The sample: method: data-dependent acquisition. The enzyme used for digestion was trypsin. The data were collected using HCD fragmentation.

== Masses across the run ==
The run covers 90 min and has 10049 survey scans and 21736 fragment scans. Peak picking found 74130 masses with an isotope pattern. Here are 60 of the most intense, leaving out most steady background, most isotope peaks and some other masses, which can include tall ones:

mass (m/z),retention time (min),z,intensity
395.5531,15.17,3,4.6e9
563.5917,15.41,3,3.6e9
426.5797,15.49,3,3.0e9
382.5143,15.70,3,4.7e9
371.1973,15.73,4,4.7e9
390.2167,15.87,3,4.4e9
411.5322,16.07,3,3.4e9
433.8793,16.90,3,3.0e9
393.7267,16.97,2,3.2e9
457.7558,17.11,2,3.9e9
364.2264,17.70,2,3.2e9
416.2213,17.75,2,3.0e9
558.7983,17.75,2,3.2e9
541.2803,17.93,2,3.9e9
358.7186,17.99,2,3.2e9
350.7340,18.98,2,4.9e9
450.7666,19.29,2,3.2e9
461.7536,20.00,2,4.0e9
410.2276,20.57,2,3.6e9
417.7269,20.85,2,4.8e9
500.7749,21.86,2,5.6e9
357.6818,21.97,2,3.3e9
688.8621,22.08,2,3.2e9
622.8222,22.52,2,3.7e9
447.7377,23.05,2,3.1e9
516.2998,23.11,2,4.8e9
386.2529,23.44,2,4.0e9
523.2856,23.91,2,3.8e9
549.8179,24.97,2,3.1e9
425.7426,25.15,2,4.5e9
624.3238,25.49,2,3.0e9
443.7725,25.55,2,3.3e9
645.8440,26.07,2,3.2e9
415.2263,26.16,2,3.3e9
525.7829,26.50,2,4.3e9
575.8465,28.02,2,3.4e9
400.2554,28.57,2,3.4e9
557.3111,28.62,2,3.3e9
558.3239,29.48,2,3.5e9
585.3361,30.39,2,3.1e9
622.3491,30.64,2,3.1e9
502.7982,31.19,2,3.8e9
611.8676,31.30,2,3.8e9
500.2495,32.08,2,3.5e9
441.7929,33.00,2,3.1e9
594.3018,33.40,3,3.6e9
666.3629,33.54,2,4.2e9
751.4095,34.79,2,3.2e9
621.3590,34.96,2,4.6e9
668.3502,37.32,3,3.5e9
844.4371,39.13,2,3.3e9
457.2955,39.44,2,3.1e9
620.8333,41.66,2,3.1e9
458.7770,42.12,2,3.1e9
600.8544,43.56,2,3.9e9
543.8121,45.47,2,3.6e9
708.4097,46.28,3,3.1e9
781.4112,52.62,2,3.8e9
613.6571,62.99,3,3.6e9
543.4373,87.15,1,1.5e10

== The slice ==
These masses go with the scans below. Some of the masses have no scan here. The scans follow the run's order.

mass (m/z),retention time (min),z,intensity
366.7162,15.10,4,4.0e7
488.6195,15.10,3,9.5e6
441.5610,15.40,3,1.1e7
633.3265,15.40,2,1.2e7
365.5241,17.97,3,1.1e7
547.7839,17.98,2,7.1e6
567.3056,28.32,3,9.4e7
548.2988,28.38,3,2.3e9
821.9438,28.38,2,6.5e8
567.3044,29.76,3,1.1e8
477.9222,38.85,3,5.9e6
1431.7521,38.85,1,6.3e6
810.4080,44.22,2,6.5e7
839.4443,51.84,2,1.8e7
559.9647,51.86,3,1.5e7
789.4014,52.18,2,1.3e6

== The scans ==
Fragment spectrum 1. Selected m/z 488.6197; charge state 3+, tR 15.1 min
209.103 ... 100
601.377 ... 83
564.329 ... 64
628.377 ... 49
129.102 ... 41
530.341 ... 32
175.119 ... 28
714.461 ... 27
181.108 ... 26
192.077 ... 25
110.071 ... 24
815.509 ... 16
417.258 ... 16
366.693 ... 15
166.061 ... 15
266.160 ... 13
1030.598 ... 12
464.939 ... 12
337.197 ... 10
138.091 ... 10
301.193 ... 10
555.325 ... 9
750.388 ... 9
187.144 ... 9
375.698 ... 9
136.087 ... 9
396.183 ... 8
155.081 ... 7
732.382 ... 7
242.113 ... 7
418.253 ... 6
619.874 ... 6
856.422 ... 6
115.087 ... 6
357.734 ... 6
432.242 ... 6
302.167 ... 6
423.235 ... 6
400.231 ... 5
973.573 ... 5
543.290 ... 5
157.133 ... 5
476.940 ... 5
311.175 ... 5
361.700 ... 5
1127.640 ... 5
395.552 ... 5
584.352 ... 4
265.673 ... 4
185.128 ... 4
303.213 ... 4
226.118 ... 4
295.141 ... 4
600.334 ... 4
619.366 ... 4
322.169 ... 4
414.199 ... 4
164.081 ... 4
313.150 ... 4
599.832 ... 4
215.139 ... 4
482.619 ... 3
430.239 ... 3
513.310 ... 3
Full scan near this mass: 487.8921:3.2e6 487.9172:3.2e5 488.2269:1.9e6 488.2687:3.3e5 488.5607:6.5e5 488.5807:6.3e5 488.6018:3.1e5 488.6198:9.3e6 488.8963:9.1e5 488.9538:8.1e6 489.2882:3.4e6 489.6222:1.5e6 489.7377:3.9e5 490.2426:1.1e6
Ions assigned: 175.119 is y1 +R; 303.213 is y2 +K; 417.258 is y3 +N; 530.341 is y4 +L; 265.673 is y4^2+; 601.377 is y5 +A; 301.193 is y5^2+; 714.461 is y6 +I; 357.734 is y6^2+; 815.509 is y7 +T; 973.573 is y9 +SA; 1030.598 is y10 +G; 564.329 is y11^2+ +P; 628.377 is y12^2+ +K; 464.939 is y13^3+ +H; 209.103 is b2 +AH; 337.197 is b3 +K; 750.388 is b8; 375.698 is b8^2+; 432.242 is b9^2+ +I; 400.231 is y3-NH3; 513.310 is y4-NH3; 584.352 is y5-NH3; 555.325 is y11-H2O^2+; 619.366 is y12-H2O^2+; 732.382 is b8-H2O; 366.693 is b8-H2O^2+; 423.235 is b9-H2O^2+; 181.108 is a2; 482.619 is p-H2O^3+; 155.081 is PG internal; 157.133 is IA-CO internal; 185.128 is IA internal; 187.144 is TI-CO internal; 215.139 is TI internal; 242.113 is PGS internal; 266.160 is HK internal; 313.150 is PGSA internal; 414.199 is PGSAT internal; 110.071 is immonium H
What it could be:
  AHKPGSATIALNKR (99%)

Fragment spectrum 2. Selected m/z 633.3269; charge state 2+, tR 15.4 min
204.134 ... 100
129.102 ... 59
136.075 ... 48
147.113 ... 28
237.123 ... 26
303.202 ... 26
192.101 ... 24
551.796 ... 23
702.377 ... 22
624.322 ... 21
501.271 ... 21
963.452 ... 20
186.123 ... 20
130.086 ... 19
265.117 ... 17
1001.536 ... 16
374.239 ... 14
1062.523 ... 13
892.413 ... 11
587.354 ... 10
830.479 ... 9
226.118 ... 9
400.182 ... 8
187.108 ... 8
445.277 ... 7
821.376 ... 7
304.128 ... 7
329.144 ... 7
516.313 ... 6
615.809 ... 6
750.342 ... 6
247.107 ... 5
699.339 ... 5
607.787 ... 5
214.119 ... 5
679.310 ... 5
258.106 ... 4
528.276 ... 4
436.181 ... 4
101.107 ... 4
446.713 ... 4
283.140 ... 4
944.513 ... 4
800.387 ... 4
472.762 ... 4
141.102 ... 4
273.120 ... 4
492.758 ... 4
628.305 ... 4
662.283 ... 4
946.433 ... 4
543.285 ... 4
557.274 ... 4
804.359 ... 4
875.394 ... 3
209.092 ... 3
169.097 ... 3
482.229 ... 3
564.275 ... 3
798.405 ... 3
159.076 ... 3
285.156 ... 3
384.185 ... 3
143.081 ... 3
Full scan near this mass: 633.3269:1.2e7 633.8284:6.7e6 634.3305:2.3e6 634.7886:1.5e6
Ions assigned: 147.113 is y1 +K; 204.134 is y2 +G; 303.202 is y3 +V; 374.239 is y4 +A; 445.277 is y5 +A; 516.313 is y6 +A; 587.354 is y7 +A; 702.377 is y8 +D; 830.479 is y9 +K; 944.513 is y10 +N; 472.762 is y10^2+; 1001.536 is y11 +G; 501.271 is y11^2+; 551.796 is y12^2+ +T; 265.117 is b2 +YT; 436.181 is b4 +GN; 564.275 is b5 +K; 679.310 is b6 +D; 750.342 is b7 +A; 821.376 is b8 +A; 892.413 is b9 +A; 446.713 is b9^2+; 963.452 is b10 +A; 482.229 is b10^2+; 1062.523 is b11 +V; 129.102 is y1-H2O; 130.086 is y1-NH3; 186.123 is y2-H2O; 187.108 is y2-NH3; 492.758 is y11-NH3^2+; 543.285 is y12-NH3^2+; 247.107 is b2-H2O; 304.128 is b3-H2O; 662.283 is b6-NH3; 804.359 is b8-NH3; 875.394 is b9-NH3; 946.433 is b10-NH3; 237.123 is a2; 624.322 is p-H2O^2+; 143.081 is AA internal; 159.076 is TG internal; 214.119 is AAA internal; 258.106 is DAA internal; 273.120 is TGN internal; 285.156 is AAAA internal; 329.144 is DAAA internal; 101.107 is immonium K; 136.075 is immonium Y
What it could be:
  YTGNKDAAAAVGK (99%)

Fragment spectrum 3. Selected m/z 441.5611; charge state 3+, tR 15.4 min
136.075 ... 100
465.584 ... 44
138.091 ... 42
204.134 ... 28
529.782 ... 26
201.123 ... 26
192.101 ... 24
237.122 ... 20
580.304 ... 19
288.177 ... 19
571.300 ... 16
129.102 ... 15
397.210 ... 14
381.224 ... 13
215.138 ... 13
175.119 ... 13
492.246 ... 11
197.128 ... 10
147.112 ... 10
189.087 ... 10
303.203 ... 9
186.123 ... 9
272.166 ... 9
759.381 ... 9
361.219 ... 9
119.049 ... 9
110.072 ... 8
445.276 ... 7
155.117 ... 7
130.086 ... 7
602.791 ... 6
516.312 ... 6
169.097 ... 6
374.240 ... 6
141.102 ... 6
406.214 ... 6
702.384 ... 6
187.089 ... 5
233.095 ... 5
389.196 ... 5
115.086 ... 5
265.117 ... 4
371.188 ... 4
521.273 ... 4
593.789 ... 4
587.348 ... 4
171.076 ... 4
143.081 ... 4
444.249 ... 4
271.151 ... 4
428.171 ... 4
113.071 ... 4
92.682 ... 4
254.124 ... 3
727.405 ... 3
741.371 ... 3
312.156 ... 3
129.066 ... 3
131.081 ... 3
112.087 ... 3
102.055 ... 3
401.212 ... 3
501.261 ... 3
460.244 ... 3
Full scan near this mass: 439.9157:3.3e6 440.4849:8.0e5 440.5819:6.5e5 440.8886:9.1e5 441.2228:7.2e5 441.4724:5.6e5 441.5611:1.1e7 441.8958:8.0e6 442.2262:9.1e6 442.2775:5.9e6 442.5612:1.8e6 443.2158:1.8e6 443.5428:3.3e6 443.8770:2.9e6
Relative to scan 2, this peptide measures about 57.02 Da heavier. The peaks in common include scan 2's y1, y2, y3, y4, y5, y6, y7 and y8. Shifted by that mass, divided by the ion's charge: that scan's y11^2+ to 529.782, y12^2+ to 580.304.
Ions assigned: 147.112 is y1 +K; 204.134 is y2 +G; 303.203 is y3 +V; 374.240 is y4 +A; 445.276 is y5 +A; 516.312 is y6 +A; 587.348 is y7 +A; 702.384 is y8 +D; 444.249 is y9^2+ +K(+57.02); 529.782 is y11^2+ +GN; 580.304 is y12^2+ +T; 265.117 is b2 +YT; 129.102 is y1-H2O; 130.086 is y1-NH3; 186.123 is y2-H2O; 521.273 is y11-NH3^2+; 571.300 is y12-H2O^2+; 237.122 is a2; 136.075 is immonium Y
What it could be:
  YTGNK(+57.02)DAAAAVGK (70%)
  YTGNKD(+57.02)AAAAVGK (5%)

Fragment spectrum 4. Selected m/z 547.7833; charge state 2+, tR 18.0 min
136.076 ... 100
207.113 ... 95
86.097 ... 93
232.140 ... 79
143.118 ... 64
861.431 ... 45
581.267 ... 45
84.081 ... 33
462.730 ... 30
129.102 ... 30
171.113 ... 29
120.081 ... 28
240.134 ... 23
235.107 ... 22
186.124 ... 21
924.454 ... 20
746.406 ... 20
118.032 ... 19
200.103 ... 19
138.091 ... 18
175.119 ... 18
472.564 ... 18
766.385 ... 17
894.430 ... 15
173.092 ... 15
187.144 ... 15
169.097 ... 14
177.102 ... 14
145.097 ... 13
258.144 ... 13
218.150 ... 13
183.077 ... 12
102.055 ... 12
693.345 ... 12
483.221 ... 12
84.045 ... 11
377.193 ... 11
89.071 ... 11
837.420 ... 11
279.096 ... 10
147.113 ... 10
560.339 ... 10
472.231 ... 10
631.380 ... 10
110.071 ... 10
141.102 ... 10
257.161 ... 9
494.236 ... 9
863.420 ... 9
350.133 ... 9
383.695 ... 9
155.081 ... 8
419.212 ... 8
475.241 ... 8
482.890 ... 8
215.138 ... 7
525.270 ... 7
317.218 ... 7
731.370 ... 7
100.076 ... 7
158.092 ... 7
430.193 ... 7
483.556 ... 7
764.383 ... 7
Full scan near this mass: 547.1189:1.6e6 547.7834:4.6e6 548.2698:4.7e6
Ions assigned: 175.119 is y1 +R; 232.140 is y2 +G; 494.236 is y4 +FD; 581.267 is y5 +S; 766.385 is y6 +K(+57.02); 383.695 is y6^2+; 837.420 is y7 +A; 419.212 is y7^2+; 924.454 is y8 +S; 462.730 is y8^2+; 171.113 is b2 +GL; 258.144 is b3 +S; 863.420 is b8; 158.092 is y1-NH3; 240.134 is b3-H2O; 731.370 is b7-NH3; 143.118 is a2; 207.113 is SF-CO internal; 235.107 is SF internal; 257.161 is AK(+57.02) internal; 350.133 is SFD internal; 86.097 is immonium L/I; 120.081 is immonium F
What it could be:
  GLSAK(+57.02)SFDGR (90%)

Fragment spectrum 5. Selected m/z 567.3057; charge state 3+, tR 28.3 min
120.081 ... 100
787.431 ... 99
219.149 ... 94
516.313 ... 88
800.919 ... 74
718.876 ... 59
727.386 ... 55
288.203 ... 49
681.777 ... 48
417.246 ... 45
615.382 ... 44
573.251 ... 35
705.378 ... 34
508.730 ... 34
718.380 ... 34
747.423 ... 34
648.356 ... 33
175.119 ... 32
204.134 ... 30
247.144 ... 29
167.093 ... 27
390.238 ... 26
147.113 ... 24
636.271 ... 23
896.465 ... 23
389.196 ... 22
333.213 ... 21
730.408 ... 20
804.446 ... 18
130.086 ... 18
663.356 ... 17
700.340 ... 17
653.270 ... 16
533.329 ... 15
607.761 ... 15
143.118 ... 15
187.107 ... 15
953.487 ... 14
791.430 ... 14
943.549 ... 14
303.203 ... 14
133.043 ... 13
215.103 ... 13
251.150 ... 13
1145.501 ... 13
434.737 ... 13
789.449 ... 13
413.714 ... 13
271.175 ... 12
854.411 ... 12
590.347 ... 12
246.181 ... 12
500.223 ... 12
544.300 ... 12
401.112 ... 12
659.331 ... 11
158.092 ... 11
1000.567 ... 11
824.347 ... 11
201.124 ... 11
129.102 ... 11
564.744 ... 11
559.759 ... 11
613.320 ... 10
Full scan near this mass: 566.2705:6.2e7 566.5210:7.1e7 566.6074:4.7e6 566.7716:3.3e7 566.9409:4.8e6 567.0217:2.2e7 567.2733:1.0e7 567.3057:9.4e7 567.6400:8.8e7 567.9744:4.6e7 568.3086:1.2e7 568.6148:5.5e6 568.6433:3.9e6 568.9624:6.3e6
Ions assigned: 147.113 is y1 +K; 246.181 is y2 +V; 333.213 is y3 +S; 533.329 is y5 +SI; 705.378 is y6 +D(+57.02); 804.446 is y7 +V; 1000.567 is y9 +PV; 544.300 is y10^2+ +S; 663.356 is y12^2+ +TH; 727.386 is y13^2+ +Q; 800.919 is y14^2+ +F; 247.144 is b2 +VF; 700.340 is b6; 896.465 is b8 +PV; 129.102 is y1-H2O; 130.086 is y1-NH3; 718.380 is y13-H2O^2+; 219.149 is a2; 187.107 is SV internal; 201.124 is SI internal; 120.081 is immonium F; 718.876 is y13-H2O^2+ isotope
What it could be:
  VFQTHSPVVD(+57.02)SISVK (65%)

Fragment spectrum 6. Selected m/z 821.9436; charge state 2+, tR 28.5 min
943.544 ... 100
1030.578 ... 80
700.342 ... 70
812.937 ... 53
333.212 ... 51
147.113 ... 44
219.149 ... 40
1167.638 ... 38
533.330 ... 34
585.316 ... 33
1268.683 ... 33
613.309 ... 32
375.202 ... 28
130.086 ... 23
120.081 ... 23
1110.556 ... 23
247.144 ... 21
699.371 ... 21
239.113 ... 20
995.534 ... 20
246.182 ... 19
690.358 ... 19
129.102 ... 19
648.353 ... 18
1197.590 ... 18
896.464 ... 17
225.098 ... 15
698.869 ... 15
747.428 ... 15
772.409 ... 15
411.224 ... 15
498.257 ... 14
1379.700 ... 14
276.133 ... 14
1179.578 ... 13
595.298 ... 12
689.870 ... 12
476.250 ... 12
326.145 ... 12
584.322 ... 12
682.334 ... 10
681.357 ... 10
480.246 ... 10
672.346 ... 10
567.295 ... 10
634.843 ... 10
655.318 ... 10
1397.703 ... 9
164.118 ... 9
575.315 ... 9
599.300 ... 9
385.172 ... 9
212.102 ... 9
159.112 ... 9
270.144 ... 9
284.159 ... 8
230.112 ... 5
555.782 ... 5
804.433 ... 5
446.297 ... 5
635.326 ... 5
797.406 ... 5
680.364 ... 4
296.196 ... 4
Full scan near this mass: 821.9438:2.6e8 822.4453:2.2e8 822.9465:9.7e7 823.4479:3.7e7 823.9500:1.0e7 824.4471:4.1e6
Ions assigned: 147.113 is y1 +K; 246.182 is y2 +V; 333.212 is y3 +S; 446.297 is y4 +I; 533.330 is y5 +S; 648.353 is y6 +D; 747.428 is y7 +V; 943.544 is y9 +PV; 1030.578 is y10 +S; 1167.638 is y11 +H; 584.322 is y11^2+; 1268.683 is y12 +T; 634.843 is y12^2+; 698.869 is y13^2+ +Q; 772.409 is y14^2+ +F; 247.144 is b2 +VF; 375.202 is b3 +Q; 476.250 is b4 +T; 613.309 is b5 +H; 700.342 is b6 +S; 896.464 is b8 +PV; 995.534 is b9 +V; 1110.556 is b10 +D; 555.782 is b10^2+; 1197.590 is b11 +S; 599.300 is b11^2+; 1397.703 is b13 +IS; 129.102 is y1-H2O; 130.086 is y1-NH3; 575.315 is y11-H2O^2+; 689.870 is y13-H2O^2+; 595.298 is b5-H2O; 682.334 is b6-H2O; 1179.578 is b11-H2O; 1379.700 is b13-H2O; 690.358 is b13-H2O^2+; 219.149 is a2; 585.316 is a5; 672.346 is a6; 812.937 is p-H2O^2+; 212.102 is QT-H2O internal; 225.098 is HS internal; 230.112 is QT internal; 239.113 is TH internal; 276.133 is FQ internal; 284.159 is SPV internal; 296.196 is PVV internal; 326.145 is THS internal; 411.224 is PVVD internal; 498.257 is PVVDS internal; 120.081 is immonium F; 699.371 is y13^2+ isotope
What it could be:
  VFQTHSPVVDSISVK (99%)

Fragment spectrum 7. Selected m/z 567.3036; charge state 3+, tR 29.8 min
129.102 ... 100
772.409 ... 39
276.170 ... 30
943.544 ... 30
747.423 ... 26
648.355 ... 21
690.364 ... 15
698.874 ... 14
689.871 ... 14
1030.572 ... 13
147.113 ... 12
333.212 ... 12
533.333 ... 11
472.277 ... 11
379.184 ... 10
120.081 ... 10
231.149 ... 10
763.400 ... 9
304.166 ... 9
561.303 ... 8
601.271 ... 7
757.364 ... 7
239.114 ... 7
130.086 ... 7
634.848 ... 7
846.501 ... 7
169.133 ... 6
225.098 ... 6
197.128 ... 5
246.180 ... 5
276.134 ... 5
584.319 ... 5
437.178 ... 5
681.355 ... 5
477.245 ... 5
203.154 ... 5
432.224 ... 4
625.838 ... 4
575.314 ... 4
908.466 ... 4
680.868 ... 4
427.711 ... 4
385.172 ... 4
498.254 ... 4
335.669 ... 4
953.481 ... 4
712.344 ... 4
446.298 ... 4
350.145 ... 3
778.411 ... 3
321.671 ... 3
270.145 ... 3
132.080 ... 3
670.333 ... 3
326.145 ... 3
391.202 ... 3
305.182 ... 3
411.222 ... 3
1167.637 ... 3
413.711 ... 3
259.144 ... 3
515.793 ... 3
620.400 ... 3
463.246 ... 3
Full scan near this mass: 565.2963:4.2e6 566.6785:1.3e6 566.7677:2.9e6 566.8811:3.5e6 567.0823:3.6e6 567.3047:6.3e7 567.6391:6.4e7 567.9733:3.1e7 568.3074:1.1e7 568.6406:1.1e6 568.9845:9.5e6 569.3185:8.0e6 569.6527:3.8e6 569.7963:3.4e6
Compared with scan 6, the neutral mass is about 57.02 Da heavier. The peaks in common include that scan's y7, y9, y10, y11, y11^2+, y12^2+, y13^2+ and y14^2+. Shifted by that mass: that scan's b2 to 304.166, b3 to 432.224, b5 to 670.333, b6 to 757.364, b8 to 953.481.
Ions assigned: 147.113 is y1 +K; 246.180 is y2 +V; 333.212 is y3 +S; 446.298 is y4 +I; 533.333 is y5 +S; 648.355 is y6 +D; 747.423 is y7 +V; 846.501 is y8 +V; 943.544 is y9 +P; 472.277 is y9^2+; 1030.572 is y10 +S; 515.793 is y10^2+; 1167.637 is y11 +H; 584.319 is y11^2+; 634.848 is y12^2+ +T; 698.874 is y13^2+ +Q; 772.409 is y14^2+ +F; 304.166 is b2 +(+57.02)-VF; 432.224 is b3 +Q; 670.333 is b5 +TH; 335.669 is b5^2+; 757.364 is b6 +S; 379.184 is b6^2+; 427.711 is b7^2+ +P; 953.481 is b8 +V; 477.245 is b8^2+; 130.086 is y1-NH3; 575.314 is y11-H2O^2+; 625.838 is y12-H2O^2+; 689.871 is y13-H2O^2+; 690.364 is y13-NH3^2+; 763.400 is y14-H2O^2+; 129.102 is a1; 276.170 is a2; 561.303 is p-H2O^3+; 169.133 is PV-CO internal; 197.128 is PV internal; 225.098 is HS internal; 239.114 is TH internal; 276.134 is FQ internal; 326.145 is THS internal; 411.222 is PVVD internal; 498.254 is PVVDS internal; 120.081 is immonium F
What it could be:
  (+57.02)-VFQTHSPVVDSISVK (80%)

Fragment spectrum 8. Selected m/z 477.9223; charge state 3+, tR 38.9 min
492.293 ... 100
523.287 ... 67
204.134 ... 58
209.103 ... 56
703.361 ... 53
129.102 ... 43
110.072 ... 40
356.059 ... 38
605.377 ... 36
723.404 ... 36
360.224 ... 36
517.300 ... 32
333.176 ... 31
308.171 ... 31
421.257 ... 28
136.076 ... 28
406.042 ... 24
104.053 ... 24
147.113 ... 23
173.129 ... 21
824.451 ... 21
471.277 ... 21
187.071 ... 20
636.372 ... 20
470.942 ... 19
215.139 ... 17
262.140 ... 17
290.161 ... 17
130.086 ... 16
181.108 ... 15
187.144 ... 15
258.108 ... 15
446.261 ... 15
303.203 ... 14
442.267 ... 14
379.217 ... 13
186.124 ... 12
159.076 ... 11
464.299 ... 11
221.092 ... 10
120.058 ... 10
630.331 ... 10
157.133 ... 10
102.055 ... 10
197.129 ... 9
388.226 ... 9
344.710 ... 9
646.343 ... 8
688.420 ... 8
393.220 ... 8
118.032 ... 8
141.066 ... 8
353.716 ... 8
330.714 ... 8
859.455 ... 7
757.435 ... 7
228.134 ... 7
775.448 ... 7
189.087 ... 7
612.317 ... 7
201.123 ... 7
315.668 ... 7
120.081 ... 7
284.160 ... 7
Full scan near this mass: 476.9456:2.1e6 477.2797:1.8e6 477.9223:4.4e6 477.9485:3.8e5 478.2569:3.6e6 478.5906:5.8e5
Ions assigned: 147.113 is y1 +K; 262.140 is y2 +D; 333.176 is y3 +A; 446.261 is y4 +I; 517.300 is y5 +A; 646.343 is y6 +E; 703.361 is y7 +G; 859.455 is y9 +GV; 215.139 is b2 +IT; 442.267 is b4 +LN; 630.331 is b6 +MG; 129.102 is y1-H2O; 130.086 is y1-NH3; 197.129 is b2-H2O; 612.317 is b6-H2O; 187.144 is a2; 258.108 is GEA internal; 102.055 is immonium E; 104.053 is immonium M
What it could be:
  ITLNMGVGEAIADK (99%)
Likely co-fragmented peptide: HAVIALTSIYGVGK/3 at m/z 476.95, with 204.134 is y2; 209.103 is b2; 303.203 is y3; 308.171 is b3; 360.224 is y4; 421.257 is b4; 492.293 is b5; 523.287 is y5; 605.377 is b6; 636.372 is y6; 723.404 is y7; 824.451 is y8

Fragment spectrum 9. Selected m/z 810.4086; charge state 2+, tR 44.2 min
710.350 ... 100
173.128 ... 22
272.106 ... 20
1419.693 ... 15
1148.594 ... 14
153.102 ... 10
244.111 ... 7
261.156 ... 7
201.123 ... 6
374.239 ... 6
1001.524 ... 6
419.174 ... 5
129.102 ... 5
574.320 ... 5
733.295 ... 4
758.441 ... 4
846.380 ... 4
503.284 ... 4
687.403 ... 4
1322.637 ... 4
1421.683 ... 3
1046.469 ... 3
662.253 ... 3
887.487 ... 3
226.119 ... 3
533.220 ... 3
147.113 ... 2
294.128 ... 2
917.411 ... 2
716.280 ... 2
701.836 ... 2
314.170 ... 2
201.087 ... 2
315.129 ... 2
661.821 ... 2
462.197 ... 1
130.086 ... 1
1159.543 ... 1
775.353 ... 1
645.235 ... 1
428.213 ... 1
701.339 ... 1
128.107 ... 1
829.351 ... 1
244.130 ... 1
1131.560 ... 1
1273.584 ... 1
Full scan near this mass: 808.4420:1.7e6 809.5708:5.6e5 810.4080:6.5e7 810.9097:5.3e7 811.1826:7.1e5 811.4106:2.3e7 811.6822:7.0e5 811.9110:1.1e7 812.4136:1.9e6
Ions assigned: none made
What it could be: no peptide assigned

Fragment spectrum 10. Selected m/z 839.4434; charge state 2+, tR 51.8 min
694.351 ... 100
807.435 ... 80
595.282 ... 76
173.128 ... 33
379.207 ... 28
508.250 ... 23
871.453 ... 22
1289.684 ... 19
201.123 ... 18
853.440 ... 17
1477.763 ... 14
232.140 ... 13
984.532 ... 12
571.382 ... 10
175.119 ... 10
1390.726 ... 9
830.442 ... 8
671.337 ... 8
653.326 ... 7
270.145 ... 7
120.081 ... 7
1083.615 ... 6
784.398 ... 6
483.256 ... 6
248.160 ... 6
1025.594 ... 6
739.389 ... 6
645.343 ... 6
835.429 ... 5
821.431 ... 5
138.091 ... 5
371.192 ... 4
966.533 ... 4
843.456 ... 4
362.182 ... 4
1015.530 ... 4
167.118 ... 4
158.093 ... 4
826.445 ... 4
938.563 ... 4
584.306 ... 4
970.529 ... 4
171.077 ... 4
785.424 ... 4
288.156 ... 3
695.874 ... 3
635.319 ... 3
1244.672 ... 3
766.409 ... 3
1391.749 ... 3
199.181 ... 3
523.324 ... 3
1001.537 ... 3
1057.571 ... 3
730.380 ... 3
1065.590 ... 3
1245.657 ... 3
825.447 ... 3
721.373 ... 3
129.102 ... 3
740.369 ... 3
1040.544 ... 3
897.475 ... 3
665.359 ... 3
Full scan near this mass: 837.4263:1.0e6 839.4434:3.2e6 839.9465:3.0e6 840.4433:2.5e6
Ions assigned: 175.119 is y1 +R; 232.140 is y2 +G; 379.207 is y3 +F; 508.250 is y4 +E; 595.282 is y5 +S; 694.351 is y6 +V; 807.435 is y7 +I; 1289.684 is y12; 645.343 is y12^2+; 1390.726 is y13 +T; 695.874 is y13^2+; 1477.763 is y14 +S; 739.389 is y14^2+; 201.123 is b2 +SL; 288.156 is b3 +S; 871.453 is b9; 984.532 is b10 +I; 1083.615 is b11 +V; 158.093 is y1-NH3; 362.182 is y3-NH3; 730.380 is y14-H2O^2+; 270.145 is b3-H2O; 371.192 is b4-H2O; 853.440 is b9-H2O; 966.533 is b10-H2O; 1065.590 is b11-H2O; 173.128 is a2; 843.456 is a9; 830.442 is p-H2O^2+; 120.081 is immonium F
What it could be:
  SLSTE(-18.01)ATAKIVSEFGR (50%)
  SLSTEAT(-18.01)AKIVSEFGR (35%)

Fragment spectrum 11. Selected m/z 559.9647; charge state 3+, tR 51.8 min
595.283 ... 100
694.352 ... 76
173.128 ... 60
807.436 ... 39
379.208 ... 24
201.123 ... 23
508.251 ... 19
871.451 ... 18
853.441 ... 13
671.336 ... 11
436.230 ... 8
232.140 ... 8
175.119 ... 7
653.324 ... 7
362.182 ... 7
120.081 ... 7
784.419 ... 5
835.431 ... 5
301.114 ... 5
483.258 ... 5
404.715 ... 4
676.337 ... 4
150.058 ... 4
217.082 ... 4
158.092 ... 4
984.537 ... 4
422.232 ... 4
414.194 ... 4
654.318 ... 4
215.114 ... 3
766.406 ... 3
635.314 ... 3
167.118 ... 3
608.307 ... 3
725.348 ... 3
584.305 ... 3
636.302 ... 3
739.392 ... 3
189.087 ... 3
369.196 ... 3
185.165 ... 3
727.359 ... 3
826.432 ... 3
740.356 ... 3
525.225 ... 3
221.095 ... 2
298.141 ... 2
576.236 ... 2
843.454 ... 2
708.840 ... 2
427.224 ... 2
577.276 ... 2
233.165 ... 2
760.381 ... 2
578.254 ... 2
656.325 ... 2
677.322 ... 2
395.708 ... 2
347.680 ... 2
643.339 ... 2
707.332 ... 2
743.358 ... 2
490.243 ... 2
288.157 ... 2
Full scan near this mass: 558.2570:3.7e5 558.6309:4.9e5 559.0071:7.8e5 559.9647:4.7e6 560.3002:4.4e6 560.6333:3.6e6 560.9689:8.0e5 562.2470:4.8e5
Ions assigned: 175.119 is y1 +R; 232.140 is y2 +G; 379.208 is y3 +F; 508.251 is y4 +E; 595.283 is y5 +S; 694.352 is y6 +V; 347.680 is y6^2+; 807.436 is y7 +I; 739.392 is y14^2+; 201.123 is b2 +SL; 288.157 is b3 +S; 743.358 is b8; 871.451 is b9 +K; 436.230 is b9^2+; 984.537 is b10 +I; 158.092 is y1-NH3; 215.114 is y2-NH3; 362.182 is y3-NH3; 490.243 is y4-H2O; 577.276 is y5-H2O; 578.254 is y5-NH3; 676.337 is y6-H2O; 677.322 is y6-NH3; 395.708 is y7-NH3^2+; 725.348 is b8-H2O; 853.441 is b9-H2O; 427.224 is b9-H2O^2+; 173.128 is a2; 843.454 is a9; 189.087 is ST internal; 217.082 is SE internal; 120.081 is immonium F
What it could be:
  SLSTE(-18.01)ATAKIVSEFGR (15%)
  SLST(-18.01)EATAKIVSEFGR (10%)
  SLSTEAT(-18.01)AKIVSEFGR (10%)

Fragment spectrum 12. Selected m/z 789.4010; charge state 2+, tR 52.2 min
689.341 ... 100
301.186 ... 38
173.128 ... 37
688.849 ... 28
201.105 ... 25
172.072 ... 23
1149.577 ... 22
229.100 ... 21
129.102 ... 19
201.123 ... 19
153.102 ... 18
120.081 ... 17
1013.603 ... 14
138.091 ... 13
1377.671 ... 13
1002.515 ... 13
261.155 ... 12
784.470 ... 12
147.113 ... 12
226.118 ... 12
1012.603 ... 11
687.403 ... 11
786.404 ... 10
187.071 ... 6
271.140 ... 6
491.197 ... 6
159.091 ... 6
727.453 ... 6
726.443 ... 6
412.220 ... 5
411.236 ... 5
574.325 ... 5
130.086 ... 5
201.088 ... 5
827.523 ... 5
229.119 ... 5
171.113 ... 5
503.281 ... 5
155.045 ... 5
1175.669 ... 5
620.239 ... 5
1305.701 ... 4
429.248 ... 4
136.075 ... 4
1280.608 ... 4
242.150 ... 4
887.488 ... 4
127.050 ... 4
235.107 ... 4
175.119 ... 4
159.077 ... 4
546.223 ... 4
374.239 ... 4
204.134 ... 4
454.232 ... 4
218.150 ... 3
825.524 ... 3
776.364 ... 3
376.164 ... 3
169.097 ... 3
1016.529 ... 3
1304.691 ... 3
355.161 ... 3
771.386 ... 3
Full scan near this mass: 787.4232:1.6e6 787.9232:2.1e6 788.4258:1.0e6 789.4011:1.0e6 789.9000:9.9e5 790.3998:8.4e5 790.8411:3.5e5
Ions assigned: 147.113 is y1 +K; 261.155 is y2 +N; 374.239 is y3 +L; 503.281 is y4 +E; 574.325 is y5 +A; 687.403 is y6 +L; 887.488 is y8 +EA; 1002.515 is y9 +N(+0.98); 1149.577 is y10 +F; 1280.608 is y11 +M; 1377.671 is y12 +P; 689.341 is y12^2+; 201.123 is b2 +TV; 129.102 is y1-H2O; 130.086 is y1-NH3; 173.128 is a2; 201.088 is EA internal; 201.105 is PM-CO internal; 229.100 is PM internal; 491.197 is PMFN(+0.98) internal; 620.239 is PMFN(+0.98)E internal; 120.081 is immonium F
What it could be:
  TVPMFN(+0.98)EALAELNK (99%)

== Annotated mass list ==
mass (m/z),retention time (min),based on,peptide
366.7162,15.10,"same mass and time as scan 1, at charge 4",AHKPGSATIALNKR
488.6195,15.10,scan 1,AHKPGSATIALNKR
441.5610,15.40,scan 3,YTGNK(+57.02)DAAAAVGK (uncertain)
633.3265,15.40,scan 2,YTGNKDAAAAVGK
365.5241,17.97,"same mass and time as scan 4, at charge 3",GLSAK(+57.02)SFDGR
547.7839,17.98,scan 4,GLSAK(+57.02)SFDGR
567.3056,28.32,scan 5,VFQTHSPVVD(+57.02)SISVK (uncertain)
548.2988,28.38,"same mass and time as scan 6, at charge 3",VFQTHSPVVDSISVK
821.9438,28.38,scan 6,VFQTHSPVVDSISVK
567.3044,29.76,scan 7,(+57.02)-VFQTHSPVVDSISVK (uncertain)
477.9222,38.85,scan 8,ITLNMGVGEAIADK
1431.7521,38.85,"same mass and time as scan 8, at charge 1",ITLNMGVGEAIADK
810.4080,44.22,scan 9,unknown
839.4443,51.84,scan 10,SLSTE(-18.01)ATAKIVSEFGR (site uncertain)
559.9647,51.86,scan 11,SLSTE(-18.01)ATAKIVSEFGR (only a guess)
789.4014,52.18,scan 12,TVPMFN(+0.98)EALAELNK